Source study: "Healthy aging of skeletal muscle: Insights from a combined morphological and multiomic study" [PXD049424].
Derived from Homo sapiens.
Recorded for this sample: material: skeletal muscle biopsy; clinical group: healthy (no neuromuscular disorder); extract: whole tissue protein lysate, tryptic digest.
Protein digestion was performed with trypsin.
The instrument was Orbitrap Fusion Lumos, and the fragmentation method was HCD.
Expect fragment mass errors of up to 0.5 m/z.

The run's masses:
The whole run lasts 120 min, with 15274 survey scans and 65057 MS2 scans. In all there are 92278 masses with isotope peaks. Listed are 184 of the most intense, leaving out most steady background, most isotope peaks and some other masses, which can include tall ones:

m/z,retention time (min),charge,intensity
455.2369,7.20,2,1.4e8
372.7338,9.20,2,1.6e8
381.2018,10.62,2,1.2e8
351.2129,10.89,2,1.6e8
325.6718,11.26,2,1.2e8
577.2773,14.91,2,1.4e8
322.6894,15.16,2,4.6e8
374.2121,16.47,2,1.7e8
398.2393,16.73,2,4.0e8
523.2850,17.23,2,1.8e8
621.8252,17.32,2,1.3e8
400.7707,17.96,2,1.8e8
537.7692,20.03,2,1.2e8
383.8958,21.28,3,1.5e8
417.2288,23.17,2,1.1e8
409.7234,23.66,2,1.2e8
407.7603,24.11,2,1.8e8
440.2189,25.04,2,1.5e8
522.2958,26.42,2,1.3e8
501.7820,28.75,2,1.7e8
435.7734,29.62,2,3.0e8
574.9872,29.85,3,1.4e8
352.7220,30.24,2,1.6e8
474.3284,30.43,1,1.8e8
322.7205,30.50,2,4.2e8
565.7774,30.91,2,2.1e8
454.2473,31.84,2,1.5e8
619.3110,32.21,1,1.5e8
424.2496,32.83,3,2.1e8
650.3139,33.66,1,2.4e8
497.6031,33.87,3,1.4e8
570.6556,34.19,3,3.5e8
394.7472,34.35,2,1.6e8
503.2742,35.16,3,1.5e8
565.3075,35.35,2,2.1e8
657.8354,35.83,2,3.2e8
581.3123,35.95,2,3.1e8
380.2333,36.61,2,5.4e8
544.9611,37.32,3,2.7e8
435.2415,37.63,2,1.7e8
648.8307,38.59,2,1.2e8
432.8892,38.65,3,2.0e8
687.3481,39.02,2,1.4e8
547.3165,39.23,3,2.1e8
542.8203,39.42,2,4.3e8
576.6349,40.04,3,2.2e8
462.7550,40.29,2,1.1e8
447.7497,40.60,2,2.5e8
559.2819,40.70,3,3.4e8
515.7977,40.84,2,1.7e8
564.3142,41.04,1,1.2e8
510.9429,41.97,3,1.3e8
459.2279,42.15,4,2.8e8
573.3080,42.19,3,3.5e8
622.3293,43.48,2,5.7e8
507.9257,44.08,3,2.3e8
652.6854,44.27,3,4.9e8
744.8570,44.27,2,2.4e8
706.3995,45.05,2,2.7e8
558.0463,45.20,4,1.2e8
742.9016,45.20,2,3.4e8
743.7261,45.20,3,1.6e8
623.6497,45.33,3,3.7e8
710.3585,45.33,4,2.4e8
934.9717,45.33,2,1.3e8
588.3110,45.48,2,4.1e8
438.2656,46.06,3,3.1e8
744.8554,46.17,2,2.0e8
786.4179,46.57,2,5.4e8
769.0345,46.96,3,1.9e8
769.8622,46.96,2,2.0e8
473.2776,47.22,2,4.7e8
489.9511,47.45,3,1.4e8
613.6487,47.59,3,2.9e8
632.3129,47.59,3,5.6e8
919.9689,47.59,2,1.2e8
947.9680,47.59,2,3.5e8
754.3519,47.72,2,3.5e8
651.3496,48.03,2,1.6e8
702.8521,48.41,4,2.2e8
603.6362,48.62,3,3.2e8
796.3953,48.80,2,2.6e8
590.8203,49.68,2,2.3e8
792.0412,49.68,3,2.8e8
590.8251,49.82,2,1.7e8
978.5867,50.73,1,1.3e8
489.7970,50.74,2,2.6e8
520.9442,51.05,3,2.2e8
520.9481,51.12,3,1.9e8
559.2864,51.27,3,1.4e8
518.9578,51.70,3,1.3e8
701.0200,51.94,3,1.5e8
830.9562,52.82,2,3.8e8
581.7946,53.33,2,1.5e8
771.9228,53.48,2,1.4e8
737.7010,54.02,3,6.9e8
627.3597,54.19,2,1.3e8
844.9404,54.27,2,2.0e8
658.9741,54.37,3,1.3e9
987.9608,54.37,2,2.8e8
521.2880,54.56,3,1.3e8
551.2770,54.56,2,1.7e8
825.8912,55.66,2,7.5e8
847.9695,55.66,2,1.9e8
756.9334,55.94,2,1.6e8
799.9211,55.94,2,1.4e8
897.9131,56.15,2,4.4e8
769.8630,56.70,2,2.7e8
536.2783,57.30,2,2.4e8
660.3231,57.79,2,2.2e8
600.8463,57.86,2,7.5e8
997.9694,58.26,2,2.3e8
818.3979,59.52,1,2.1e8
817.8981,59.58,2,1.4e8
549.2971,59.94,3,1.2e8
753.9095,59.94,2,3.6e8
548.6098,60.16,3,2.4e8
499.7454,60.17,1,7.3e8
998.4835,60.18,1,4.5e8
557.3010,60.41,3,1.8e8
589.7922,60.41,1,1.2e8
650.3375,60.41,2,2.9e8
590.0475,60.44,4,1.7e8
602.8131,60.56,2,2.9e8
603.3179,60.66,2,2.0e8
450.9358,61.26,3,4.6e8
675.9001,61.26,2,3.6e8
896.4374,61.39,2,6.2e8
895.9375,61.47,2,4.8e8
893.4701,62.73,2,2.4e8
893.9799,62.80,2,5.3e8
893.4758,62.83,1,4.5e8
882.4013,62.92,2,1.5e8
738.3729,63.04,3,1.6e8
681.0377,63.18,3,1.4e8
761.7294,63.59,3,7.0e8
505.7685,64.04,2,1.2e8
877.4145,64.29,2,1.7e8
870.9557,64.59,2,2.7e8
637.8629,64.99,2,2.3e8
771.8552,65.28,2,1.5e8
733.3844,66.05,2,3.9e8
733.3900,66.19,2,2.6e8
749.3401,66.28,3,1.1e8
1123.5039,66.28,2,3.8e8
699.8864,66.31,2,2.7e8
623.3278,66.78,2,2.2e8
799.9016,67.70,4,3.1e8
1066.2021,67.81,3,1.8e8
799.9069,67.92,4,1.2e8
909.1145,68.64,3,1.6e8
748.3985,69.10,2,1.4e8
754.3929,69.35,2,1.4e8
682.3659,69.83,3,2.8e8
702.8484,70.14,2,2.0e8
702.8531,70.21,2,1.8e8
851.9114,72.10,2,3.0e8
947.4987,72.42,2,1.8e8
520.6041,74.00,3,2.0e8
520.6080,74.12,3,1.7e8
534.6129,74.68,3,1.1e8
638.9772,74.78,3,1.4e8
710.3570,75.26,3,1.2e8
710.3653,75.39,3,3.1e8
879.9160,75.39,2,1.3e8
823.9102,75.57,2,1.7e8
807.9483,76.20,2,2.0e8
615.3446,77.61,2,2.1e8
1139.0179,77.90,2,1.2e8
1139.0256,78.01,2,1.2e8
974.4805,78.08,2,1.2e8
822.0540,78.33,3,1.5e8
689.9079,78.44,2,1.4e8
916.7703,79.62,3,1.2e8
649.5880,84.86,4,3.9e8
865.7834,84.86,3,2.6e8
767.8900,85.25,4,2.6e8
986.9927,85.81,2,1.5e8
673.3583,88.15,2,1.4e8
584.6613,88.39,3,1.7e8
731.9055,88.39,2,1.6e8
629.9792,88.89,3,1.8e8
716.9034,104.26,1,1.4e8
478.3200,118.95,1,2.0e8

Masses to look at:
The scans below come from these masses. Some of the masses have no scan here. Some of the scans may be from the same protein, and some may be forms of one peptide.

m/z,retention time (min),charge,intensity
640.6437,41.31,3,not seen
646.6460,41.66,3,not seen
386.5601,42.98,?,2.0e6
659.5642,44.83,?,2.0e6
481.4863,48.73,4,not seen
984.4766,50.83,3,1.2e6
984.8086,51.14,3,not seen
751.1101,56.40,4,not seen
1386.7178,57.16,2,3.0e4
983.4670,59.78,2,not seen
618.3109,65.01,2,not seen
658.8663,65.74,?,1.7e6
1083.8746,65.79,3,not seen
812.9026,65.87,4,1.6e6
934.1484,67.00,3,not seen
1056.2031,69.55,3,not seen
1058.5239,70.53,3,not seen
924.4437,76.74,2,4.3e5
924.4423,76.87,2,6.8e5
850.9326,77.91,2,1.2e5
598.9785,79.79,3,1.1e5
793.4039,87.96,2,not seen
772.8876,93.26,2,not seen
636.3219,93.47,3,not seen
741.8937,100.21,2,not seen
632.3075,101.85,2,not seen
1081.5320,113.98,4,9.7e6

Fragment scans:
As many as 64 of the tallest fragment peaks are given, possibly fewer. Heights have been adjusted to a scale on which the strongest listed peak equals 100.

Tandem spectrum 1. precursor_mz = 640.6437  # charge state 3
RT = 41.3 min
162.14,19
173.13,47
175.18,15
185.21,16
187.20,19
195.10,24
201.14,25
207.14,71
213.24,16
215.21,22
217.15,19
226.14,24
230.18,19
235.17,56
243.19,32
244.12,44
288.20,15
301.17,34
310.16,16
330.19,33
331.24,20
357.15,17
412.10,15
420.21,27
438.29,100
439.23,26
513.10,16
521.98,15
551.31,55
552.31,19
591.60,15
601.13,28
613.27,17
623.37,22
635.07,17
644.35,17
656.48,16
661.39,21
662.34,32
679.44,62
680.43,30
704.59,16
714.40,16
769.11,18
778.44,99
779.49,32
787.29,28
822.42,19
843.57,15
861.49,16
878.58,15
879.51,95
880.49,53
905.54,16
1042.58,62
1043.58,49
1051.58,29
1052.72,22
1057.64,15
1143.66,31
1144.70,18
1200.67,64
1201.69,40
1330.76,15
Fragment ions:
| m/z | ion |
|---|---|
| 187.20 | y2-17 |
| 207.14 | a2 |
| 217.15 | b2-18 |
| 235.17 | b2 |
| 301.17 | y3 |
| 330.19 | b3-18 |
| 420.21 | y4-18 |
| 438.29 | y4 |
| 439.23 | y4 13C |
| 521.98 | y9^2 |
| 551.31 | y5 |
| 552.31 | y5 13C |
| 601.13 | y11^2 |
| 635.07 | p-18^3 |
| 656.48 | y12-18^2 |
| 661.39 | y6-18 |
| 662.34 | y6-17 |
| 679.44 | y6 |
| 680.43 | y6 13C |
| 778.44 | y7 |
| 779.49 | y7 13C |
| 787.29 | y14^2 |
| 843.57 | y15^2 |
| 861.49 | y8-18 or b8-17 |
| 879.51 | y8 |
| 880.49 | y8 13C |
| 1042.58 | y9 |
| 1043.58 | y9 13C |
| 1143.66 | y10 |
| 1144.70 | y10 13C |
| 1200.67 | y11 |
| 1201.69 | y11 13C |
Peptide matches:
1. FSIENEGTYTVQIHD[Dehydrated]GK	fairly high, 90%
Source protein: Myomesin-2 (MYOM2, P54296)

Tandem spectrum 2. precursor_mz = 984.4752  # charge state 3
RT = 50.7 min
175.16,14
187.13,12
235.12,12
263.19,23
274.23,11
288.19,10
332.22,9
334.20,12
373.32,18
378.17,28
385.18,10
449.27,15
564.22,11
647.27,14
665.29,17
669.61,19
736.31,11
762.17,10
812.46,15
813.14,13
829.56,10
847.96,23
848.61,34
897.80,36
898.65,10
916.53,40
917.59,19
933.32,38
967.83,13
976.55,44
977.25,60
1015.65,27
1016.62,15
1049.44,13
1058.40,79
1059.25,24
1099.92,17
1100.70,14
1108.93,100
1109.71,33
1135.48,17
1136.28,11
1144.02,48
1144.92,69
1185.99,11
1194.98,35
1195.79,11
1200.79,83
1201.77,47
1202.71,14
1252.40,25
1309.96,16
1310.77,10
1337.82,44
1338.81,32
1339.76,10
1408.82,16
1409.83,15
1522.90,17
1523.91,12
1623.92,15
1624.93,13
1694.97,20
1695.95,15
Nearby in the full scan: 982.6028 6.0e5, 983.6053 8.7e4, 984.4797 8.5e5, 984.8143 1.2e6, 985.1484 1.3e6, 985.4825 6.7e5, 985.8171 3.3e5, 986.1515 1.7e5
Fragment ions:
| m/z | ion |
|---|---|
| 175.16 | y1 |
| 187.13 | b2 |
| 274.23 | y2 |
| 334.20 | b3 |
| 373.32 | y3 |
| 449.27 | b4 |
| 564.22 | b5 |
| 647.27 | b6-18 |
| 665.29 | b6 |
| 669.61 | y13^2 |
| 736.31 | b7 |
| 762.17 | y15^2 |
| 812.46 | y16^2 |
| 829.56 | y8 |
| 847.96 | y17^2 |
| 897.80 | y18^2 |
| 916.53 | y9 |
| 917.59 | y9 13C |
| 933.32 | y19^2 |
| 967.83 | y20-18^2 |
| 976.55 | y20^2 |
| 1015.65 | y10 |
| 1016.62 | y10 13C |
| 1058.40 | y21^2 |
| 1108.93 | y22^2 |
| 1144.02 | y23^2 |
| 1194.98 | y24^2 |
| 1200.79 | y12 |
| 1201.77 | y12 13C |
| 1252.40 | y25^2 |
| 1309.96 | y26^2 |
| 1337.82 | y13 |
| 1338.81 | y13 13C |
| 1408.82 | y14 |
| 1409.83 | y14 13C |
| 1522.90 | y15 |
| 1523.91 | y15 13C |
| 1623.92 | y16 |
| 1624.93 | y16 13C |
| 1694.97 | y17 |
| 1695.95 | y17 13C |
Peptide matches:
1. ADFDDTATYSAVATNAHGQVSTNAAVVVR	high, 99%
Source protein: Myomesin-2 (MYOM2, P54296)

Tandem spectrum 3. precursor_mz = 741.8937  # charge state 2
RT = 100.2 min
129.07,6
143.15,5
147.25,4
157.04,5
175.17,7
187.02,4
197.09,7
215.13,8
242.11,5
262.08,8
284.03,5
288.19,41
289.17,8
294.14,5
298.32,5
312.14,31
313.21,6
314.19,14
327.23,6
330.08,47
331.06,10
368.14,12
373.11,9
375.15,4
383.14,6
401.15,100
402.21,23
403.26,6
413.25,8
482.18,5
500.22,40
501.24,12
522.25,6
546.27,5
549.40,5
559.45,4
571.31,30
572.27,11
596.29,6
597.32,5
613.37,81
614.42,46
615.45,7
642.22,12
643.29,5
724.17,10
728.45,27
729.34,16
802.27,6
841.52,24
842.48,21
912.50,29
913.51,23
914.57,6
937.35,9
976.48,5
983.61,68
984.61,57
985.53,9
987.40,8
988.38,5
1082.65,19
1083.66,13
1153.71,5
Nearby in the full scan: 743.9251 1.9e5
Fragment ions:
| m/z | ion |
|---|---|
| 157.04 | y1-18 |
| 175.17 | y1 |
| 187.02 | a2 |
| 197.09 | b2-18 |
| 215.13 | b2 |
| 288.19 | y2 |
| 312.14 | b3-18 |
| 330.08 | b3 |
| 373.11 | a4 |
| 383.14 | b4-18 |
| 401.15 | b4 |
| 402.21 | b4 13C |
| 403.26 | y3 |
| 482.18 | b5-18 |
| 500.22 | b5 |
| 501.24 | b5 13C |
| 571.31 | b6 |
| 572.27 | b6 13C |
| 596.29 | y5-17 |
| 613.37 | y5 |
| 642.22 | b7 |
| 643.29 | b7 13C |
| 728.45 | y6 |
| 729.34 | y6 13C |
| 841.52 | y7 |
| 912.50 | y8 |
| 983.61 | y9 |
| 1082.65 | y10 |
| 1083.66 | y10 13C |
| 1153.71 | y11 |
Peptide matches:
1. [Formyl]-VSDAVAALDPLDLR	fairly high, 90%
Source protein: Myomesin-2 (MYOM2, P54296)

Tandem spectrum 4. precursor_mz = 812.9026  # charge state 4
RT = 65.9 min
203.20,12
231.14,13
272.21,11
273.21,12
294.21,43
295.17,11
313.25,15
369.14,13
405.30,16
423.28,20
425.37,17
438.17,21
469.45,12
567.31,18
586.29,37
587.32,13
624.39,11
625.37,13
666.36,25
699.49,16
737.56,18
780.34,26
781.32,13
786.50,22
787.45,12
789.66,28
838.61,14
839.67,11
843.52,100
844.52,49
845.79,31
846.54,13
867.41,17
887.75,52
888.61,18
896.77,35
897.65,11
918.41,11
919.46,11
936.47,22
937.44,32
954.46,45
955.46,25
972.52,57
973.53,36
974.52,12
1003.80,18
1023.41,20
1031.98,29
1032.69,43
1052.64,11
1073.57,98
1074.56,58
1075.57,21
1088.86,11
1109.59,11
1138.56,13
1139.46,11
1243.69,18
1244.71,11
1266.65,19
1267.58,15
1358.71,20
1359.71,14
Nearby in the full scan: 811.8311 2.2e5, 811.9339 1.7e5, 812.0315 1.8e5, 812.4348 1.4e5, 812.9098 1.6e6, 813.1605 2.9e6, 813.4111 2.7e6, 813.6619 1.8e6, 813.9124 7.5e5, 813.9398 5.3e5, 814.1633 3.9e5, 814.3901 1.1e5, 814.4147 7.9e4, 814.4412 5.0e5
Fragment ions:
| m/z | ion |
|---|---|
| 273.21 | a2 |
| 294.21 | y2 |
| 405.30 | y3-18 |
| 423.28 | y3 |
| 438.17 | b3 |
| 567.31 | b4 |
| 586.29 | y4 |
| 587.32 | y4 13C |
| 666.36 | b5 |
| 699.49 | y5 |
| 780.34 | b6 |
| 781.32 | b6 13C |
| 786.50 | y6 |
| 787.45 | y6 13C |
| 789.66 | b14^2 |
| 843.52 | y7 |
| 844.52 | y7 13C |
| 845.79 | b15^2 |
| 867.41 | b7 |
| 896.77 | b16^2 |
| 936.47 | b8-18 |
| 954.46 | b8 |
| 972.52 | y8 |
| 973.53 | y8 13C |
| 1003.80 | b18^2 |
| 1031.98 | b19^2 |
| 1073.57 | y9 |
| 1074.56 | y9 13C |
| 1088.86 | b20^2 |
| 1138.56 | b10 |
| 1139.46 | b10 13C |
| 1243.69 | y11 |
| 1244.71 | y11 13C |
| 1266.65 | b11 |
| 1267.58 | b11 13C |
| 1358.71 | y12 |
| 1359.71 | y12 13C |
Peptide matches:
1. NWHEVNSSPSKPTILTVDGLTEGSLYEFK	fairly high, 90%
Source protein: Myomesin-2 (MYOM2, P54296)

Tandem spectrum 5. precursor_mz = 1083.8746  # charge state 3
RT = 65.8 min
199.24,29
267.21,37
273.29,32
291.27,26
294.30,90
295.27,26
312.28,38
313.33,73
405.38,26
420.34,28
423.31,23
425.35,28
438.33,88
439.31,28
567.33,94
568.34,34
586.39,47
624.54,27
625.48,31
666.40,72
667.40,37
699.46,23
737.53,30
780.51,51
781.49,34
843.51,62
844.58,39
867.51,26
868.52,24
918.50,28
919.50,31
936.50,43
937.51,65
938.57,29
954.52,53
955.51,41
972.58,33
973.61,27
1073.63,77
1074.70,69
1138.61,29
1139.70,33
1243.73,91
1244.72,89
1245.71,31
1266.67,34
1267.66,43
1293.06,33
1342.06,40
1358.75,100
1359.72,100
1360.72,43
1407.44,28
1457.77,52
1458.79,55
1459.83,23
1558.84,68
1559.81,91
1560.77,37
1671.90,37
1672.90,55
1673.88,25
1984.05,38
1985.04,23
Fragment ions:
| m/z | ion |
|---|---|
| 273.29 | a2 |
| 294.30 | y2 |
| 405.38 | y3-18 |
| 420.34 | b3-18 |
| 423.31 | y3 |
| 425.35 | b7-18^2 |
| 438.33 | b3 |
| 439.31 | b3 13C |
| 567.33 | b4 |
| 568.34 | b4 13C |
| 586.39 | y4 |
| 666.40 | b5 |
| 667.40 | b5 13C |
| 699.46 | y5 |
| 843.51 | y7 |
| 844.58 | y7 13C |
| 867.51 | b7 |
| 936.50 | b8-18 |
| 954.52 | b8 |
| 955.51 | b8 13C |
| 972.58 | y8 |
| 1073.63 | y9 |
| 1138.61 | b10 |
| 1243.73 | y11 |
| 1244.72 | y11 13C |
| 1266.67 | b11 |
| 1342.06 | y25^2 |
| 1358.75 | y12 |
| 1359.72 | y12 13C |
| 1457.77 | y13 |
| 1458.79 | y13 13C |
| 1558.84 | y14 |
| 1671.90 | y15 |
Peptide matches:
1. NWHEVNSSPSKPTILTVDGLTEGSLYEFK isolated at M+1	medium, 70%
2. NWHEVN[Deamidated]SSPSKPTILTVDGLTEGSLYEFK	very low, 10%
3. something unlisted	very low, 20%
Source protein: Myomesin-2 (MYOM2, P54296), if the peptide is right

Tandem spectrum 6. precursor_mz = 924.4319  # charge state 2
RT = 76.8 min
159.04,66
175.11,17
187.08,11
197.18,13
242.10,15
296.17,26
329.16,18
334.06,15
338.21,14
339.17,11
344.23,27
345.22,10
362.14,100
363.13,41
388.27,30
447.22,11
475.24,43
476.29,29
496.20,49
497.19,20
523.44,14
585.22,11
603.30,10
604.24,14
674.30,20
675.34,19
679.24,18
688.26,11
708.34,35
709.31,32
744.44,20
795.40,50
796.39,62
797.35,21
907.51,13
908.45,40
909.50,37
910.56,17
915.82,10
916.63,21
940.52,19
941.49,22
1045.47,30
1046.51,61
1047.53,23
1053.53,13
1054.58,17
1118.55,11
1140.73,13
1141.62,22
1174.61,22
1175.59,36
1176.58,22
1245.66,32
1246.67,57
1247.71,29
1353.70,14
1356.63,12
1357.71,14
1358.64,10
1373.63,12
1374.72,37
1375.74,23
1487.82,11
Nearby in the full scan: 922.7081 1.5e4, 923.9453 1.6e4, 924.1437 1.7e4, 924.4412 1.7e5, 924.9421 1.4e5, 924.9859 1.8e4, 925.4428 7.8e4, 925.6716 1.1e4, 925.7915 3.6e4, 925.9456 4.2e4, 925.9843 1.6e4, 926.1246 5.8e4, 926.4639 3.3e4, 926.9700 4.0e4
Fragment ions:
| m/z | ion |
|---|---|
| 159.04 | immonium W |
| 175.11 | y1 |
| 334.06 | a2 |
| 338.21 | y2 |
| 344.23 | b2-18 |
| 362.14 | b2 |
| 447.22 | a3 |
| 475.24 | b3 |
| 496.20 | y4 |
| 497.19 | y4 13C |
| 523.44 | y9^2 |
| 585.22 | b4-18 |
| 603.30 | b4 |
| 674.30 | b5 |
| 708.34 | y6 |
| 795.40 | y7 |
| 908.45 | y8 |
| 940.52 | b7 |
| 1045.47 | y9 |
| 1053.53 | b8 |
| 1174.61 | y10 |
| 1245.66 | y11 |
| 1356.63 | y12-17 |
| 1373.63 | y12 |
Peptide matches:
1. [Formyl]-FWLQAEHLSPDASYR	medium, 70%
2. something unlisted	very low, 30%
Source protein: Myomesin-2 (MYOM2, P54296), if the peptide is right

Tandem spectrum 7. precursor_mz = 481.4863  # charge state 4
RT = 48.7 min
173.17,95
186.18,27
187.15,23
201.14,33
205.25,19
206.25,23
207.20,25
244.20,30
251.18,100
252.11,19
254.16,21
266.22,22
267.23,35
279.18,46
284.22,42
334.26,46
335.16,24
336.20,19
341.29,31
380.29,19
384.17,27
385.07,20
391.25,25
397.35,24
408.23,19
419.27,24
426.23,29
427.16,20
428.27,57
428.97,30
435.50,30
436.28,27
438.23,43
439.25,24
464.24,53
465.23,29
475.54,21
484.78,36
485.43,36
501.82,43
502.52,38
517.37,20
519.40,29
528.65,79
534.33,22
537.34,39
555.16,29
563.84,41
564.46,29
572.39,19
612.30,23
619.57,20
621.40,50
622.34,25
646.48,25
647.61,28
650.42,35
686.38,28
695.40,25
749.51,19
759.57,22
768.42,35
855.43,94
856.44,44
Fragment ions:
| m/z | ion |
|---|---|
| 251.18 | a2 |
| 266.22 | y2-18 |
| 279.18 | b2 |
| 284.22 | y2 |
| 380.29 | y3-17 |
| 397.35 | y3 |
| 408.23 | b3-18 |
| 426.23 | b3 |
| 428.27 | y7^2 |
| 438.23 | y12^3 |
| 484.78 | y8^2 |
| 517.37 | y4-17 |
| 528.65 | y9^2 |
| 534.33 | y4 |
| 563.84 | y10^2 |
| 612.30 | b5 |
| 621.40 | y5 |
| 622.34 | y5 13C |
| 686.38 | b13-18^2 |
| 695.40 | b13^2 |
| 749.51 | y14^2 |
| 768.42 | y6 |
| 855.43 | y7 |
| 856.44 | y7 13C |
Peptide matches:
1. MFFGEGQASLSFSHLHK	high, 99%
Source protein: Myomesin-2 (MYOM2, P54296)

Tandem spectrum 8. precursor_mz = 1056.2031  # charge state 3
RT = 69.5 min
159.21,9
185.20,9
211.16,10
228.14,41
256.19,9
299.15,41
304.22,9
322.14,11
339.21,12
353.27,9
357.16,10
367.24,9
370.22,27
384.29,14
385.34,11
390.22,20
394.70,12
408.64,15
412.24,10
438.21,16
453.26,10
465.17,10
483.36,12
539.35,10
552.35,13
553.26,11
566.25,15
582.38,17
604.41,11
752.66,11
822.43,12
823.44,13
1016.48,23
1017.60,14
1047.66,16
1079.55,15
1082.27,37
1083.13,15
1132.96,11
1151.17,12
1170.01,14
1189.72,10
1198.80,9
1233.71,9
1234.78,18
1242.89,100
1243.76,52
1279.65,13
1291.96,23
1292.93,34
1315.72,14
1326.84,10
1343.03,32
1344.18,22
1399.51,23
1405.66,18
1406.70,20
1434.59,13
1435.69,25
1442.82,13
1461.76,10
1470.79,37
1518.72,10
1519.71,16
Fragment ions:
| m/z | ion |
|---|---|
| 159.21 | immonium W |
| 211.16 | b2-17 |
| 228.14 | b2 |
| 299.15 | b3 |
| 353.27 | b4-17 |
| 370.22 | b4 |
| 390.22 | y3 |
| 483.36 | b5 |
| 566.25 | y10^2 or b6-18 |
| 604.41 | y5 |
| 822.43 | y7 |
| 1016.48 | y9 |
| 1017.60 | y9 13C |
| 1082.27 | y19^2 |
| 1233.71 | y22-18^2 |
| 1242.89 | y22^2 |
| 1343.03 | y24^2 |
| 1399.51 | y25^2 |
| 1405.66 | y12 |
| 1518.72 | y13 |
Peptide matches:
1. VQAALTVPSHPYGITLLNC[Carbamidomethyl]DGHSMTLGWK	high, 98%
Source protein: Myomesin-2 (MYOM2, P54296)

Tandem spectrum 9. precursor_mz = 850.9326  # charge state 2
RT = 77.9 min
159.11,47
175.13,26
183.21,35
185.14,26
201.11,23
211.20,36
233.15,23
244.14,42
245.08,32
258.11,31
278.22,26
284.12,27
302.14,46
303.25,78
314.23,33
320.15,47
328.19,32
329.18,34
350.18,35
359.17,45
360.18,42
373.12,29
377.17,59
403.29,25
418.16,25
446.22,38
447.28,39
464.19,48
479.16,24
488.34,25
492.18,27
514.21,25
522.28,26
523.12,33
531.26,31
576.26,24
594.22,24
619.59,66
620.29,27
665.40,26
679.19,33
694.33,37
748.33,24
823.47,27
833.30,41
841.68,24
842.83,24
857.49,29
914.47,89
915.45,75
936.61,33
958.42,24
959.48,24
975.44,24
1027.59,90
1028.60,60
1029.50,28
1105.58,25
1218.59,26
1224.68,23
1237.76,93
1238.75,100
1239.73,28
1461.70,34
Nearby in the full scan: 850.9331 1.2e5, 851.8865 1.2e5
Fragment ions:
| m/z | ion |
|---|---|
| 175.13 | y1 |
| 302.14 | b3-18 |
| 303.25 | y2 |
| 320.15 | b3 |
| 359.17 | b4-18 |
| 377.17 | b4 |
| 418.16 | y3 |
| 446.22 | b5-18 |
| 464.19 | b5 |
| 514.21 | y8^2 or y4-17 |
| 531.26 | y4 |
| 619.59 | y10^2 |
| 694.33 | y5 |
| 857.49 | y6 |
| 914.47 | y7 |
| 1027.59 | y8 |
| 1028.60 | y8 13C |
| 1237.76 | y10 |
Peptide matches:
1. [Formyl]-FSGGSPILGYYLDKR	fairly high, 85%
2. something unlisted	very low, 15%
Source protein: Myomesin-2 (MYOM2, P54296)

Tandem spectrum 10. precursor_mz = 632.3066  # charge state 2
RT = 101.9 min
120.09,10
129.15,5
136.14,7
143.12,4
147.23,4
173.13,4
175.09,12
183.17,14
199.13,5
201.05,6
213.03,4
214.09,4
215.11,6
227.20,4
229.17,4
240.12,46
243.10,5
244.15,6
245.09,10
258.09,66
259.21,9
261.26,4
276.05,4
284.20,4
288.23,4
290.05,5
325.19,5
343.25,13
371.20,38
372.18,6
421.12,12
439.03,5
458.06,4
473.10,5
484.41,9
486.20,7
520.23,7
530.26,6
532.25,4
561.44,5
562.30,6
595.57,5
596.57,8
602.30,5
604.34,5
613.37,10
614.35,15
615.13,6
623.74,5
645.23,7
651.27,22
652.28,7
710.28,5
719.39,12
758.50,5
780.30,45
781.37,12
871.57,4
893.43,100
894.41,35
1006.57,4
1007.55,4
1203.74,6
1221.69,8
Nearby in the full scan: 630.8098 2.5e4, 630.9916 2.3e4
Fragment ions:
| m/z | ion |
|---|---|
| 173.13 | a2 |
| 175.09 | y1 |
| 183.17 | b2-18 |
| 201.05 | b2 |
| 240.12 | b3-18 |
| 258.09 | b3 |
| 290.05 | y2 |
| 343.25 | a4 |
| 371.20 | b4 |
| 372.18 | b4 13C |
| 421.12 | y3 |
| 484.41 | b5 |
| 520.23 | y4 |
| 532.25 | y9^2 |
| 613.37 | b6 |
| 651.27 | y5 |
| 652.28 | y5 13C |
| 780.30 | y6 |
| 781.37 | y6 13C |
| 893.43 | y7 |
| 894.41 | y7 13C |
| 1006.57 | y8 |
Peptide matches:
1. [Formyl]-ATGIIEMVMDR	fairly high, 85%
2. something unlisted	very low, 15%
Source protein: Myomesin-2 (MYOM2, P54296)

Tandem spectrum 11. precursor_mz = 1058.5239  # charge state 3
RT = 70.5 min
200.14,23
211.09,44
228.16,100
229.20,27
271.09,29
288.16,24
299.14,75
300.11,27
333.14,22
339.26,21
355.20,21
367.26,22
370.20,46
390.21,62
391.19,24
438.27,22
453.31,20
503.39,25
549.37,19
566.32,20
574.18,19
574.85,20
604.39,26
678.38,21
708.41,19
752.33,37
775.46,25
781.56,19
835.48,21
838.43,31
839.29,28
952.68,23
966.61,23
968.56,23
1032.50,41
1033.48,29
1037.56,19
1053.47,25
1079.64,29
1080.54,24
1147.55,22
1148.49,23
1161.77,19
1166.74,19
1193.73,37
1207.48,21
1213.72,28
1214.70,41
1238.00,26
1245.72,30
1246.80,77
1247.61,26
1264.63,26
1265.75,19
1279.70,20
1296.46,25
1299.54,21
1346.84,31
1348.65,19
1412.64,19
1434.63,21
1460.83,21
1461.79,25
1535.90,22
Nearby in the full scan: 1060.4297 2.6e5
Against scan 8, this peptide measures about 6.96 Da heavier. Shared peaks include that scan's b2, b3, b4, y3 and y5. Shifted by that mass: that scan's y12 to 1412.64.
Fragment ions:
| m/z | ion |
|---|---|
| 200.14 | a2 |
| 211.09 | b2-17 |
| 228.16 | b2 |
| 271.09 | a3 |
| 299.14 | b3 |
| 333.14 | y2 |
| 370.20 | b4 |
| 390.21 | y3 |
| 503.39 | y4 |
| 566.32 | b6-18 |
| 604.39 | y5 |
| 838.43 | y7 |
| 1032.50 | y9 |
| 1033.48 | y9 13C |
| 1147.55 | y10 |
| 1264.63 | b12 |
| 1265.75 | b12 13C |
| 1412.64 | y12 |
| 1434.63 | b14 |
| 1535.90 | b15 |
Peptide matches:
1. VQAALTVPSHPYGITLLNC[Trioxidation]DGHSM[Oxidation]TLGWK	fairly high, 85%
2. something unlisted	very low, 15%
Source protein: Myomesin-2 (MYOM2, P54296)

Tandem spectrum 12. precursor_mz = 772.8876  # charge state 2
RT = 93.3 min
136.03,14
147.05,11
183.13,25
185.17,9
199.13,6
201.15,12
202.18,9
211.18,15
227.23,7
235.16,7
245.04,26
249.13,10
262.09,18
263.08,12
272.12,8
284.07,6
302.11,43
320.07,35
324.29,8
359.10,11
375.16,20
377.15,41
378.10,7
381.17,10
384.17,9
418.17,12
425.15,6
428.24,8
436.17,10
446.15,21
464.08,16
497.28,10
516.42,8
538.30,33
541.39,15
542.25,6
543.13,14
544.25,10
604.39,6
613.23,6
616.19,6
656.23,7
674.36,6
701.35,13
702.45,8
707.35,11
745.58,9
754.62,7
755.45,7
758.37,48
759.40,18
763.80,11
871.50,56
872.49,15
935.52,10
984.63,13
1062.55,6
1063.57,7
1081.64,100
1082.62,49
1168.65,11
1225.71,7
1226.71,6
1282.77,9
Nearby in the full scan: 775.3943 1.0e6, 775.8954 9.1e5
Compared with scan 9, the neutral mass is about 156.09 Da lighter. Shared peaks include that scan's b3, b4 and b5. Moved by the same mass: that scan's y2 to 147.05 (y1 here), y3 to 262.09 (y2 here), y4 to 375.16 (y3 here), y5 to 538.30 (y4 here), y6 to 701.35 (y5 here).
Fragment ions:
| m/z | ion |
|---|---|
| 136.03 | immonium Y |
| 147.05 | y1 |
| 235.16 | a2 |
| 245.04 | b2-18 or y2-17 |
| 262.09 | y2 |
| 263.08 | b2 |
| 302.11 | b3-18 |
| 320.07 | b3 |
| 359.10 | b4-18 |
| 375.16 | y3 |
| 377.15 | b4 |
| 378.10 | b4 13C |
| 436.17 | a5 |
| 446.15 | b5-18 |
| 464.08 | b5 |
| 538.30 | y4 |
| 541.39 | y9^2 |
| 543.13 | b6-18 |
| 604.39 | y11-18^2 |
| 613.23 | y11^2 |
| 656.23 | b7-18 |
| 674.36 | b7 |
| 701.35 | y5 |
| 702.45 | y5 13C |
| 758.37 | y6 |
| 759.40 | y6 13C |
| 763.80 | p-18^2 |
| 871.50 | y7 |
| 872.49 | y7 13C |
| 984.63 | y8 |
| 1063.57 | y9-18 |
| 1081.64 | y9 |
| 1082.62 | y9 13C |
| 1168.65 | y10 |
| 1225.71 | y11 |
| 1226.71 | y11 13C |
| 1282.77 | y12 |
Peptide matches:
1. [Formyl]-FSGGSPILGYYLDK	fairly high, 85%
2. something unlisted	very low, 15%
Source protein: Myomesin-2 (MYOM2, P54296)

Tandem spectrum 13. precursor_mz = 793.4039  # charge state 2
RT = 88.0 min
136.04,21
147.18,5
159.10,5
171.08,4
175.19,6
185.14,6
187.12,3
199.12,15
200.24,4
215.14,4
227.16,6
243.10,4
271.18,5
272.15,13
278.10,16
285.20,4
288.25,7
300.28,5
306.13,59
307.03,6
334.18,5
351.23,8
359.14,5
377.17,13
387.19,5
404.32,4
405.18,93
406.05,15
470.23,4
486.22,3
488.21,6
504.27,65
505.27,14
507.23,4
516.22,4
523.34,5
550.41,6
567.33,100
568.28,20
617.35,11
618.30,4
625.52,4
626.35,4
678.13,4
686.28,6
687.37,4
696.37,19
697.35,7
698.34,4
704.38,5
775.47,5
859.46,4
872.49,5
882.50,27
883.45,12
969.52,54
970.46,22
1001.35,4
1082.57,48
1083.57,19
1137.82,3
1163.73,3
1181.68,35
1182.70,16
Fragment ions:
| m/z | ion |
|---|---|
| 136.04 | immonium Y |
| 159.10 | immonium W |
| 175.19 | y1 |
| 272.15 | y2 |
| 278.10 | a2 |
| 288.25 | b2-18 |
| 306.13 | b2 |
| 377.17 | a3 |
| 387.19 | b3-18 |
| 405.18 | b3 |
| 406.05 | b3 13C |
| 470.23 | y4 |
| 486.22 | b4-18 |
| 504.27 | b4 |
| 505.27 | b4 13C |
| 550.41 | y5-17 |
| 567.33 | y5 |
| 568.28 | y5 13C |
| 617.35 | b5 |
| 618.30 | b5 13C |
| 686.28 | b6-18 |
| 696.37 | y6 |
| 697.35 | y6 13C |
| 704.38 | b6 |
| 872.49 | b7-18 |
| 882.50 | y7 |
| 883.45 | y7 13C |
| 969.52 | y8 |
| 970.46 | y8 13C |
| 1082.57 | y9 |
| 1083.57 | y9 13C |
| 1163.73 | y10-18 |
| 1181.68 | y10 |
| 1182.70 | y10 13C |
Peptide matches:
1. [Formyl]-NYVVLSWEPPTPR	fairly high, 90%
Source protein: Myomesin-2 (MYOM2, P54296)

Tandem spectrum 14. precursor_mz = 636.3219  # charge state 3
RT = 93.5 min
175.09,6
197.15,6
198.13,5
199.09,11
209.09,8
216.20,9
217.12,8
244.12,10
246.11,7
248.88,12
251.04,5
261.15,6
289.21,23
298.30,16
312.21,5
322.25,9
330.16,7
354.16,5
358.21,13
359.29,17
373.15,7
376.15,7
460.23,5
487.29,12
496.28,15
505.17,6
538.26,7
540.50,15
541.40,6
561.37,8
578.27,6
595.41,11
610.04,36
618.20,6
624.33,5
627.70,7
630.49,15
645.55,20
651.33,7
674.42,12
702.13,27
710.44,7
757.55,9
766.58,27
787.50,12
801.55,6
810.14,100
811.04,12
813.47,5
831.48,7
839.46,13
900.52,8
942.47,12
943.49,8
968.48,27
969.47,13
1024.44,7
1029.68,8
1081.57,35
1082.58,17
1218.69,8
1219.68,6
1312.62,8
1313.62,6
Fragment ions:
| m/z | ion |
|---|---|
| 175.09 | y1 |
| 246.11 | y2 |
| 248.88 | y4^2 |
| 261.15 | a2 |
| 289.21 | b2 |
| 298.30 | y5^2 |
| 358.21 | b3-18 |
| 359.29 | y3 |
| 376.15 | b3 |
| 487.29 | b4-18 |
| 496.28 | y4 |
| 505.17 | b4 |
| 540.50 | y14^3 |
| 595.41 | y5 |
| 610.04 | y10^2 |
| 618.20 | b5 |
| 630.49 | p-18^3 |
| 645.55 | y11^2 |
| 702.13 | y12^2 |
| 710.44 | y6 |
| 757.55 | y13-18^2 |
| 766.58 | y13^2 |
| 810.14 | y14^2 |
| 831.48 | b14^2 |
| 839.46 | y7 |
| 968.48 | y8 |
| 969.47 | y8 13C |
| 1081.57 | y9 |
| 1082.58 | y9 13C |
| 1218.69 | y10 |
| 1219.68 | y10 13C |
| 1312.62 | b11 |
| 1313.62 | b11 13C |
Peptide matches:
1. [Formyl]-FLSELAHLEEDVHLAR	medium, 80%
2. something unlisted	very low, 20%
Source protein: Myomesin-2 (MYOM2, P54296), if the peptide is right

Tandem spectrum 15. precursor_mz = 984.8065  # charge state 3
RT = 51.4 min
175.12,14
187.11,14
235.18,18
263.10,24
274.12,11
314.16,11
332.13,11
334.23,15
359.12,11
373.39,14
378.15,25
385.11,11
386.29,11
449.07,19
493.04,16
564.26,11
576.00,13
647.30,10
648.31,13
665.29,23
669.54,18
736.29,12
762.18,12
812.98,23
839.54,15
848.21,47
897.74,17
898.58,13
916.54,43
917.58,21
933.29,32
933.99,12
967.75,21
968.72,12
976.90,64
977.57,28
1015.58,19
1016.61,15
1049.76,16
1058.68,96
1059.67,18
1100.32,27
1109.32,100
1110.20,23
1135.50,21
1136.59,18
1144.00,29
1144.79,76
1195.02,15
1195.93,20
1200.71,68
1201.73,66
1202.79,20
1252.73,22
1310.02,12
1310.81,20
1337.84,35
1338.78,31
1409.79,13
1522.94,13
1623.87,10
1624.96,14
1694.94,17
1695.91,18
Against scan 2, the neutral mass is about 0.99 Da heavier. Shared peaks include scan 2's y17^2, y19^2, y20^2, y21^2, y22^2, y24^2, y25^2 and y26^2.
Fragment ions:
| m/z | ion |
|---|---|
| 175.12 | y1 |
| 187.11 | b2 |
| 274.12 | y2 |
| 334.23 | b3 |
| 373.39 | y3 |
| 449.07 | b4 |
| 564.26 | b5 |
| 647.30 | b6-18 |
| 665.29 | b6 |
| 669.54 | y13^2 |
| 736.29 | b7 |
| 812.98 | y16^2 |
| 839.54 | y17-18^2 |
| 848.21 | y17^2 |
| 916.54 | y9 |
| 917.58 | y9 13C |
| 933.29 | y19^2 |
| 976.90 | y20^2 |
| 1015.58 | y10 |
| 1016.61 | y10 13C |
| 1049.76 | y21-18^2 |
| 1058.68 | y21^2 |
| 1100.32 | y22-18^2 |
| 1109.32 | y22^2 |
| 1144.79 | y23^2 |
| 1195.02 | y24^2 |
| 1200.71 | y12 |
| 1252.73 | y25^2 |
| 1310.02 | y26^2 |
| 1337.84 | y13 |
| 1338.78 | y13 13C |
| 1624.96 | y16 |
Peptide matches:
1. ADFDDTATYSAVATN[Deamidated]AHGQVSTNAAVVVR	low, 50%
2. ADFDDTATYSAVATNAHGQ[Deamidated]VSTNAAVVVR	very low, 25%
3. something unlisted	very low, 25%
Source protein: Myomesin-2 (MYOM2, P54296), if the peptide is right

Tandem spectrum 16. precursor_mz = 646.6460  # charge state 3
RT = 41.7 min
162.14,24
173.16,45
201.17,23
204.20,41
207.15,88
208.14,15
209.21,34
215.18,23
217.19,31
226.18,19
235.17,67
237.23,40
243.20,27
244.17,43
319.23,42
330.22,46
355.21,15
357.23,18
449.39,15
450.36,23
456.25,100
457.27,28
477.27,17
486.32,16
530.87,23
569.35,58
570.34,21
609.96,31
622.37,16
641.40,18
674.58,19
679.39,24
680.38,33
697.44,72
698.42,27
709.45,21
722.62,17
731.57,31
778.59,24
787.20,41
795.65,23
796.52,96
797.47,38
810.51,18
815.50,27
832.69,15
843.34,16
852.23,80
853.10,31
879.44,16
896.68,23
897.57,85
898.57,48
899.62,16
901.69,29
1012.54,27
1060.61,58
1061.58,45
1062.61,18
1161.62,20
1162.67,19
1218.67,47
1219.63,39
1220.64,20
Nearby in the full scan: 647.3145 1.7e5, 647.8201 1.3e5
Compared with scan 1, the neutral mass is about 18.01 Da heavier. Recurring here: scan 1's b2. Moved by the same mass: that scan's y3 to 319.23, y4 to 456.25, y5 to 569.35, y6 to 697.44, y7 to 796.52.
Fragment ions:
| m/z | ion |
|---|---|
| 204.20 | y2 |
| 207.15 | a2 |
| 217.19 | b2-18 |
| 235.17 | b2 |
| 319.23 | y3 |
| 330.22 | b3-18 |
| 449.39 | y8^2 |
| 456.25 | y4 |
| 457.27 | y4 13C |
| 477.27 | b4 |
| 530.87 | y9^2 |
| 569.35 | y5 |
| 570.34 | y5 13C |
| 609.96 | y11^2 |
| 674.58 | y12^2 |
| 679.39 | y6-18 |
| 697.44 | y6 |
| 698.42 | y6 13C |
| 722.62 | y13-18^2 |
| 731.57 | y13^2 |
| 796.52 | y7 |
| 797.47 | y7 13C |
| 810.51 | b14^2 |
| 852.23 | y15^2 |
| 896.68 | b16^2 |
| 897.57 | y8 |
| 898.57 | y8 13C |
| 1060.61 | y9 |
| 1061.58 | y9 13C |
| 1161.62 | y10 |
| 1218.67 | y11 |
| 1219.63 | y11 13C |
Peptide matches:
1. FSIENEGTYTVQIHDGK	high, 99%
Source protein: Myomesin-2 (MYOM2, P54296)

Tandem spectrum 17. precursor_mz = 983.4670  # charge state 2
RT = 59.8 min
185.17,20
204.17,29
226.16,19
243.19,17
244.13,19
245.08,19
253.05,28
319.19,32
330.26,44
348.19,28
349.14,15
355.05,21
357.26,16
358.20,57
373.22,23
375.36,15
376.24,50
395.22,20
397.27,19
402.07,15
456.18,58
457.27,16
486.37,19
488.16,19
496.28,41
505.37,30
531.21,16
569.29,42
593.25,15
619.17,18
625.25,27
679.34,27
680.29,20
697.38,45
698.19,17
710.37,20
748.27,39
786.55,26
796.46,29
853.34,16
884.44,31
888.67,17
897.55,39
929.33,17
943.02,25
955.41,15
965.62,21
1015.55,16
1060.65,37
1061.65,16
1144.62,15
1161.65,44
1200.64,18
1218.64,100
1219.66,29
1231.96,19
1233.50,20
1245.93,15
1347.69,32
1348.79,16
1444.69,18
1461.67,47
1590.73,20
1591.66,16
Compared with scan 16, the neutral mass is about 28.00 Da heavier. Recurring here: that scan's y4, y5, y6, y7, y8, y9, y10 and y11. Moved by the same mass: that scan's b4 to 505.37.
Fragment ions:
| m/z | ion |
|---|---|
| 204.17 | y2 |
| 245.08 | b2-18 |
| 319.19 | y3 |
| 348.19 | a3 |
| 358.20 | b3-18 |
| 376.24 | b3 |
| 456.18 | y4 |
| 457.27 | y4 13C |
| 505.37 | b4 |
| 569.29 | y5 |
| 619.17 | b5 |
| 679.34 | y6-18 |
| 697.38 | y6 |
| 698.19 | y6 13C |
| 748.27 | b6 |
| 796.46 | y7 |
| 897.55 | y8 |
| 1060.65 | y9 |
| 1061.65 | y9 13C |
| 1144.62 | y10-17 |
| 1161.65 | y10 |
| 1200.64 | y11-18 |
| 1218.64 | y11 |
| 1219.66 | y11 13C |
| 1347.69 | y12 |
| 1348.79 | y12 13C |
| 1444.69 | y13-17 |
| 1461.67 | y13 |
| 1590.73 | y14 |
| 1591.66 | y14 13C |
Peptide matches:
1. [Formyl]-FSIENEGTYTVQIHDGK	medium, 80%
2. FS[Formyl]IENEGTYTVQIHDGK	very low, 5%
3. something unlisted	very low, 15%
Source protein: Myomesin-2 (MYOM2, P54296)

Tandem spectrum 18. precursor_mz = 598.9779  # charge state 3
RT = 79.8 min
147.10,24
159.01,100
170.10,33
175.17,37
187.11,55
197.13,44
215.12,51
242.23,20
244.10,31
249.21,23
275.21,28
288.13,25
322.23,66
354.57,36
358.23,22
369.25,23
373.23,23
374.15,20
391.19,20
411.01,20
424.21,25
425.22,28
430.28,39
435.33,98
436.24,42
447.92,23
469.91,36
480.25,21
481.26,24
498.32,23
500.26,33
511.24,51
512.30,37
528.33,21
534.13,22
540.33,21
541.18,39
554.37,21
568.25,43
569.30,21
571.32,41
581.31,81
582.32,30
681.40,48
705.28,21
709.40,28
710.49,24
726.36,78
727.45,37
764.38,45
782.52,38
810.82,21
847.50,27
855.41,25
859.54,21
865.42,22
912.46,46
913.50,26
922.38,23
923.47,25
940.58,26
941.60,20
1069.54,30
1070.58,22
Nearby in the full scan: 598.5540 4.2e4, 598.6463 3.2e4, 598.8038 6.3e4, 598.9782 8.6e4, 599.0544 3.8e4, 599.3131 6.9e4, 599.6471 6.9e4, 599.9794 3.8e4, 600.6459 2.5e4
Fragment ions:
| m/z | ion |
|---|---|
| 175.17 | y1 |
| 275.21 | b2 |
| 322.23 | y2 |
| 435.33 | y3 |
| 447.92 | y7-18^2 |
| 498.32 | y8-18^2 |
| 511.24 | b4 |
| 540.33 | a5 |
| 568.25 | b5 |
| 569.30 | b5 13C |
| 681.40 | b6 |
| 709.40 | y5-17 |
| 726.36 | y5 |
| 727.45 | y5 13C |
| 782.52 | b7 |
| 810.82 | b14^2 or y14^2 |
| 855.41 | y6 |
| 912.46 | y7 |
| 913.50 | y7 13C |
| 940.58 | b9 |
| 941.60 | b9 13C |
| 1069.54 | b10 |
| 1070.58 | b10 13C |
Peptide matches:
1. [Formyl]-FVVHGLTTGEQYIFR	medium, 65%
2. something unlisted	very low, 35%
Source protein: Myomesin-2 (MYOM2, P54296), if the peptide is right

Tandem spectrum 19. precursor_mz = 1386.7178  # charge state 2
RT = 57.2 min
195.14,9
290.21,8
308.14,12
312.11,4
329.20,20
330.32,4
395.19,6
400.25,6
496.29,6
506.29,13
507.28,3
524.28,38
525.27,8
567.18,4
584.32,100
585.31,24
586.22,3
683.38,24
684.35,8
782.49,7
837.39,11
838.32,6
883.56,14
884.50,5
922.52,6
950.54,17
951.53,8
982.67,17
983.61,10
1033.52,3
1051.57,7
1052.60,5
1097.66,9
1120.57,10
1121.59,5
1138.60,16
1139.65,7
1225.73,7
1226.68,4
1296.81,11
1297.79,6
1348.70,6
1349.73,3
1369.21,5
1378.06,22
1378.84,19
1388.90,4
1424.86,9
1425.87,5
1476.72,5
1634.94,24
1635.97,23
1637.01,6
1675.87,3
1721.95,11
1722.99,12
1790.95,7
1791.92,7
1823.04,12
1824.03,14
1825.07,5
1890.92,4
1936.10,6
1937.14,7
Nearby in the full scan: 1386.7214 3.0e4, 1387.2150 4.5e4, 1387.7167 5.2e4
Fragment ions:
| m/z | ion |
|---|---|
| 195.14 | b2 |
| 290.21 | b3-18 |
| 308.14 | b3 |
| 329.20 | y3 |
| 395.19 | b4 |
| 400.25 | y4 |
| 496.29 | a5 |
| 506.29 | b5-18 |
| 524.28 | b5 |
| 525.27 | b5 13C |
| 584.32 | y6 |
| 585.31 | y6 13C |
| 683.38 | y7 |
| 684.35 | y7 13C |
| 782.49 | y8 |
| 837.39 | b8 |
| 838.32 | b8 13C |
| 883.56 | y9 |
| 884.50 | y9 13C |
| 922.52 | a9 |
| 950.54 | b9 |
| 951.53 | b9 13C |
| 982.67 | y10 |
| 983.61 | y10 13C |
| 1033.52 | b10-18 |
| 1051.57 | b10 |
| 1052.60 | b10 13C |
| 1097.66 | y11 |
| 1120.57 | b11-18 |
| 1138.60 | b11 |
| 1139.65 | b11 13C |
| 1225.73 | y12 |
| 1226.68 | y12 13C |
| 1296.81 | y13 |
| 1297.79 | y13 13C |
| 1348.70 | b13 |
| 1349.73 | b13 13C |
| 1378.06 | p-18^2 |
| 1424.86 | y14 |
| 1425.87 | y14 13C |
| 1476.72 | b14 |
| 1634.94 | y16 |
| 1635.97 | y16 13C |
| 1675.87 | b16 |
| 1721.95 | y17 |
| 1722.99 | y17 13C |
| 1790.95 | b17 |
| 1791.92 | b17 13C |
| 1823.04 | y18 |
| 1824.03 | y18 13C |
| 1936.10 | y19 |
| 1937.14 | y19 13C |
Peptide matches:
1. HGLSEPSEITSPIQAQDVTVVPSAPGR	high, 99%
Source protein: Myomesin-2 (MYOM2, P54296)

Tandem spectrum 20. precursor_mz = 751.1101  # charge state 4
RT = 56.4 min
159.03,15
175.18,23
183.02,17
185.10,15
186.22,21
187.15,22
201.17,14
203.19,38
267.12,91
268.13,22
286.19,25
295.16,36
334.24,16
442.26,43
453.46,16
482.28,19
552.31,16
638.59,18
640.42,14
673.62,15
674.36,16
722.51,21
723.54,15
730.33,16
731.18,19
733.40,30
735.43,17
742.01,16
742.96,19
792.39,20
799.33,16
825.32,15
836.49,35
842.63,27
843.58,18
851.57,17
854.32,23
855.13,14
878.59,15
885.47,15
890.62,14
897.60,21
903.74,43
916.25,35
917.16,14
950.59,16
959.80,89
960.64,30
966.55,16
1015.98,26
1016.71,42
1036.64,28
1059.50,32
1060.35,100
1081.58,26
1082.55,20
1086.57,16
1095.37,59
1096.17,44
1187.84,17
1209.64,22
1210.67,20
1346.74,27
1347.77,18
Fragment ions:
| m/z | ion |
|---|---|
| 175.18 | y1 |
| 267.12 | a2 |
| 295.16 | b2 |
| 442.26 | b3 |
| 552.31 | y4 |
| 722.51 | y6 |
| 792.39 | y21^3 |
| 799.33 | y13^2 |
| 842.63 | y14^2 |
| 851.57 | y7 |
| 854.32 | y23^3 |
| 916.25 | y15^2 |
| 950.59 | y16-18^2 |
| 959.80 | y16^2 |
| 966.55 | y8 |
| 1015.98 | y17^2 |
| 1059.50 | y18^2 |
| 1081.58 | y9 |
| 1082.55 | y9 13C |
| 1095.37 | y19^2 |
| 1187.84 | y21^2 |
| 1209.64 | y10 |
| 1210.67 | y10 13C |
| 1346.74 | y11 |
| 1347.77 | y11 13C |
Peptide matches:
1. M[Oxidation]FFGEGQASLSFSHLHKDDEGLYTLR	high, 99%
Source protein: Myomesin-2 (MYOM2, P54296)

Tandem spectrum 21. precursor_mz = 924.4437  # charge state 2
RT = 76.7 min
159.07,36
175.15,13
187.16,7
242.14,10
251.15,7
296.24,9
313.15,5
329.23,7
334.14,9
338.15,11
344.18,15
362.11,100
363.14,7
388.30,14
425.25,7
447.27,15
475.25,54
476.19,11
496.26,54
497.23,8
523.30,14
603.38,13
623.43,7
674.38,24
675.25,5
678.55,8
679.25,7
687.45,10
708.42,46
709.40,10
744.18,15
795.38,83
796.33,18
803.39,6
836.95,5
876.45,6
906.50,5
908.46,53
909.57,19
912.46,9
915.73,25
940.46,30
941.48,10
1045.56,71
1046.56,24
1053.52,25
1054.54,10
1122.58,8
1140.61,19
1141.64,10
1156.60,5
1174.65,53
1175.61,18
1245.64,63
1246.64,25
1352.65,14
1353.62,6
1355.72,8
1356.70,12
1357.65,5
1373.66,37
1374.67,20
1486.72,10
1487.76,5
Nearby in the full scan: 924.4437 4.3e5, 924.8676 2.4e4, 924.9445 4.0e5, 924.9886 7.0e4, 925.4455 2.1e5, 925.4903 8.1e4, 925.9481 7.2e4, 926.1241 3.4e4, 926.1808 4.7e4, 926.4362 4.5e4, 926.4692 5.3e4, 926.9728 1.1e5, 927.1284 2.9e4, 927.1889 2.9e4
Fragment ions:
| m/z | ion |
|---|---|
| 159.07 | immonium W |
| 175.15 | y1 |
| 334.14 | a2 |
| 338.15 | y2 |
| 344.18 | b2-18 |
| 362.11 | b2 |
| 363.14 | b2 13C |
| 425.25 | y3 |
| 447.27 | a3 |
| 475.25 | b3 |
| 476.19 | b3 13C |
| 496.26 | y4 |
| 497.23 | y4 13C |
| 523.30 | y9^2 |
| 603.38 | b4 |
| 623.43 | y11^2 |
| 674.38 | b5 |
| 675.25 | b5 13C |
| 678.55 | y12-18^2 |
| 687.45 | y12^2 |
| 708.42 | y6 |
| 709.40 | y6 13C |
| 744.18 | y13^2 |
| 795.38 | y7 |
| 796.33 | y7 13C |
| 803.39 | b6 |
| 836.95 | y14^2 |
| 908.46 | y8 |
| 909.57 | y8 13C |
| 912.46 | a7 |
| 915.73 | p-18^2 |
| 940.46 | b7 |
| 941.48 | b7 13C |
| 1045.56 | y9 |
| 1046.56 | y9 13C |
| 1053.52 | b8 |
| 1054.54 | b8 13C |
| 1122.58 | b9-18 |
| 1140.61 | b9 |
| 1141.64 | b9 13C |
| 1156.60 | y10-18 |
| 1174.65 | y10 |
| 1175.61 | y10 13C |
| 1245.64 | y11 |
| 1246.64 | y11 13C |
| 1352.65 | b11 |
| 1353.62 | b11 13C |
| 1355.72 | y12-18 |
| 1356.70 | y12-17 |
| 1357.65 | y12-17 13C |
| 1373.66 | y12 |
| 1374.67 | y12 13C |
| 1486.72 | y13 |
| 1487.76 | y13 13C |
Peptide matches:
1. [Formyl]-FWLQAEHLSPDASYR	fairly high, 85%
2. something unlisted	very low, 15%
Source protein: Myomesin-2 (MYOM2, P54296)

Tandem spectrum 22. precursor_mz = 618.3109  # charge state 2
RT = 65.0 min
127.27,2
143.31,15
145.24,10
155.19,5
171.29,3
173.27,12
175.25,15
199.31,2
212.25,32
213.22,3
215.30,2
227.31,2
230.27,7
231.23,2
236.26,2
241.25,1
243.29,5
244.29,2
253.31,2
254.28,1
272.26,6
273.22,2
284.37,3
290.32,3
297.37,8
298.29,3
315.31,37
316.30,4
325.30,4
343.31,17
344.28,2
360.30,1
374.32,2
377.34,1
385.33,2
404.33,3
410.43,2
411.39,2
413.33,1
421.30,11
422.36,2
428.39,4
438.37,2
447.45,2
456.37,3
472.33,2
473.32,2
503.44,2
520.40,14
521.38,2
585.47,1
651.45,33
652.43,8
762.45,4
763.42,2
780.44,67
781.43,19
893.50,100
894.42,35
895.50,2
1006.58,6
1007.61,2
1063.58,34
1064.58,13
Relative to scan 10, the neutral mass is about 27.99 Da lighter. Shared peaks include scan 10's y1, y2, y3, y4, y5, y6, y7 and y8. Shifted by that mass: scan 10's b2 to 173.27, b3 to 230.27, b4 to 343.31, b5 to 456.37, b6 to 585.47.
Fragment ions:
| m/z | ion |
|---|---|
| 145.24 | a2 |
| 155.19 | b2-18 |
| 173.27 | b2 |
| 175.25 | y1 |
| 212.25 | b3-18 |
| 230.27 | b3 |
| 272.26 | y2-18 |
| 290.32 | y2 |
| 315.31 | a4 |
| 325.30 | b4-18 |
| 343.31 | b4 |
| 404.33 | y3-17 |
| 421.30 | y3 |
| 422.36 | y3 13C |
| 428.39 | a5 |
| 438.37 | b5-18 |
| 447.45 | y7^2 |
| 456.37 | b5 |
| 520.40 | y4 |
| 521.38 | y4 13C |
| 585.47 | b6 |
| 651.45 | y5 |
| 652.43 | y5 13C |
| 762.45 | y6-18 |
| 780.44 | y6 |
| 781.43 | y6 13C |
| 893.50 | y7 |
| 894.42 | y7 13C |
| 1006.58 | y8 |
| 1007.61 | y8 13C |
| 1063.58 | y9 |
| 1064.58 | y9 13C |
Peptide matches:
1. ATGIIEMVMDR	high, 99%
Source protein: Myomesin-2 (MYOM2, P54296)

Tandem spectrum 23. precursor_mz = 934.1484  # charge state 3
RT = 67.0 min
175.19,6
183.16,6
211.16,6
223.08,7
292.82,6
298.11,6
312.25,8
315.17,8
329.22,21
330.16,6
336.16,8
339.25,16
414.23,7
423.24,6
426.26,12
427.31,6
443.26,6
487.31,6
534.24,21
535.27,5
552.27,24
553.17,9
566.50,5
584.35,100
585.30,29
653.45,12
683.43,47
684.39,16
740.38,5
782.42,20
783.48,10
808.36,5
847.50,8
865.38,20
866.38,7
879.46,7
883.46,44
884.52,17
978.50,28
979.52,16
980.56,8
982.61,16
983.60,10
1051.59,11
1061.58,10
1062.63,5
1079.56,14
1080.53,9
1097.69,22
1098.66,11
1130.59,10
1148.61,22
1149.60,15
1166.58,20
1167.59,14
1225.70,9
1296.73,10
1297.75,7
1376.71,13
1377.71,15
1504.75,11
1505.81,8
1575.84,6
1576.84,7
Compared with scan 19, this peptide measures about 28.00 Da heavier. The peaks in common include scan 19's y6, y7, y8, y9, y10, y11, y12 and y13. Shifted by that mass: scan 19's b2 to 223.08, b3 to 336.16, b4 to 423.24, b5 to 552.27, b8 to 865.38.
Fragment ions:
| m/z | ion |
|---|---|
| 175.19 | y1 |
| 223.08 | b2 |
| 292.82 | y6^2 |
| 312.25 | y3-17 |
| 329.22 | y3 |
| 336.16 | b3 |
| 423.24 | b4 |
| 487.31 | y5 |
| 534.24 | b5-18 |
| 535.27 | b5-18 13C |
| 552.27 | b5 |
| 553.17 | b5 13C |
| 584.35 | y6 |
| 585.30 | y6 13C |
| 683.43 | y7 |
| 684.39 | y7 13C |
| 782.42 | y8 |
| 783.48 | y8 13C |
| 865.38 | b8 |
| 866.38 | b8 13C |
| 883.46 | y9 |
| 884.52 | y9 13C |
| 978.50 | b9 |
| 979.52 | b9 13C |
| 982.61 | y10 |
| 983.60 | y10 13C |
| 1061.58 | b10-18 |
| 1062.63 | b10-18 13C |
| 1079.56 | b10 |
| 1080.53 | b10 13C |
| 1097.69 | y11 |
| 1098.66 | y11 13C |
| 1148.61 | b22-18^2 or b11-18 |
| 1166.58 | b11 |
| 1167.59 | b11 13C |
| 1225.70 | y12 |
| 1296.73 | y13 |
| 1297.75 | y13 13C |
| 1376.71 | b13 |
| 1504.75 | b14 |
| 1505.81 | b14 13C |
| 1575.84 | b15 |
| 1576.84 | b15 13C |
Peptide matches:
1. [Formyl]-HGLSEPSEITSPIQAQDVTVVPSAPGR	medium, 70%
2. something unlisted	very low, 30%
Source protein: Myomesin-2 (MYOM2, P54296), if the peptide is right

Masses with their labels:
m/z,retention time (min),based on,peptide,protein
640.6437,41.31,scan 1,FSIENEGTYTVQIHD[Dehydrated]GK,MYOM2
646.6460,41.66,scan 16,FSIENEGTYTVQIHDGK,MYOM2
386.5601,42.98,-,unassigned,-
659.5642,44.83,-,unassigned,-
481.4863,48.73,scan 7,MFFGEGQASLSFSHLHK,MYOM2
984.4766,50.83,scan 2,ADFDDTATYSAVATNAHGQVSTNAAVVVR,MYOM2
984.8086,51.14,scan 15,ADFDDTATYSAVATN[Deamidated]AHGQVSTNAAVVVR (uncertain),"MYOM2, if the peptide is right"
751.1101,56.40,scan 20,M[Oxidation]FFGEGQASLSFSHLHKDDEGLYTLR,MYOM2
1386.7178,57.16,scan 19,HGLSEPSEITSPIQAQDVTVVPSAPGR,MYOM2
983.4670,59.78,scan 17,[Formyl]-FSIENEGTYTVQIHDGK (site uncertain),MYOM2
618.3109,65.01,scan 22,ATGIIEMVMDR,MYOM2
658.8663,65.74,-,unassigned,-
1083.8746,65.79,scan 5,NWHEVNSSPSKPTILTVDGLTEGSLYEFK isolated at M+1 (uncertain),"MYOM2, if the peptide is right"
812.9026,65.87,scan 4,NWHEVNSSPSKPTILTVDGLTEGSLYEFK,MYOM2
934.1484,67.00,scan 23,[Formyl]-HGLSEPSEITSPIQAQDVTVVPSAPGR (uncertain),"MYOM2, if the peptide is right"
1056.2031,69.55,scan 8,VQAALTVPSHPYGITLLNC[Carbamidomethyl]DGHSMTLGWK,MYOM2
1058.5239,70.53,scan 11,VQAALTVPSHPYGITLLNC[Trioxidation]DGHSM[Oxidation]TLGWK,MYOM2
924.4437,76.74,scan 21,[Formyl]-FWLQAEHLSPDASYR,MYOM2
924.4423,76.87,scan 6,[Formyl]-FWLQAEHLSPDASYR (uncertain),"MYOM2, if the peptide is right"
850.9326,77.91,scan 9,[Formyl]-FSGGSPILGYYLDKR,MYOM2
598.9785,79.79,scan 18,[Formyl]-FVVHGLTTGEQYIFR (uncertain),"MYOM2, if the peptide is right"
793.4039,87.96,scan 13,[Formyl]-NYVVLSWEPPTPR,MYOM2
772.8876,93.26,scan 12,[Formyl]-FSGGSPILGYYLDK,MYOM2
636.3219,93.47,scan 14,[Formyl]-FLSELAHLEEDVHLAR (uncertain),"MYOM2, if the peptide is right"
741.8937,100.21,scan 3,[Formyl]-VSDAVAALDPLDLR,MYOM2
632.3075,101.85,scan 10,[Formyl]-ATGIIEMVMDR,MYOM2
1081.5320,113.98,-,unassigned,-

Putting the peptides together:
- Scans 1, 2, 3, 4, 7, 8, 9, 10, 11, 12, 13, 16, 17, 19, 20, 21 and 22: 13 peptides of Myomesin-2 (MYOM2, P54296). These scans cover residues 219-247, 331-356, 471-484, 525-537, 591-617, 704-732, 736-750, 756-784, 1034-1048 and 1069-1096 of its 1465 residues. Scans 5, 6, 14, 15, 18 and 23 may belong here too.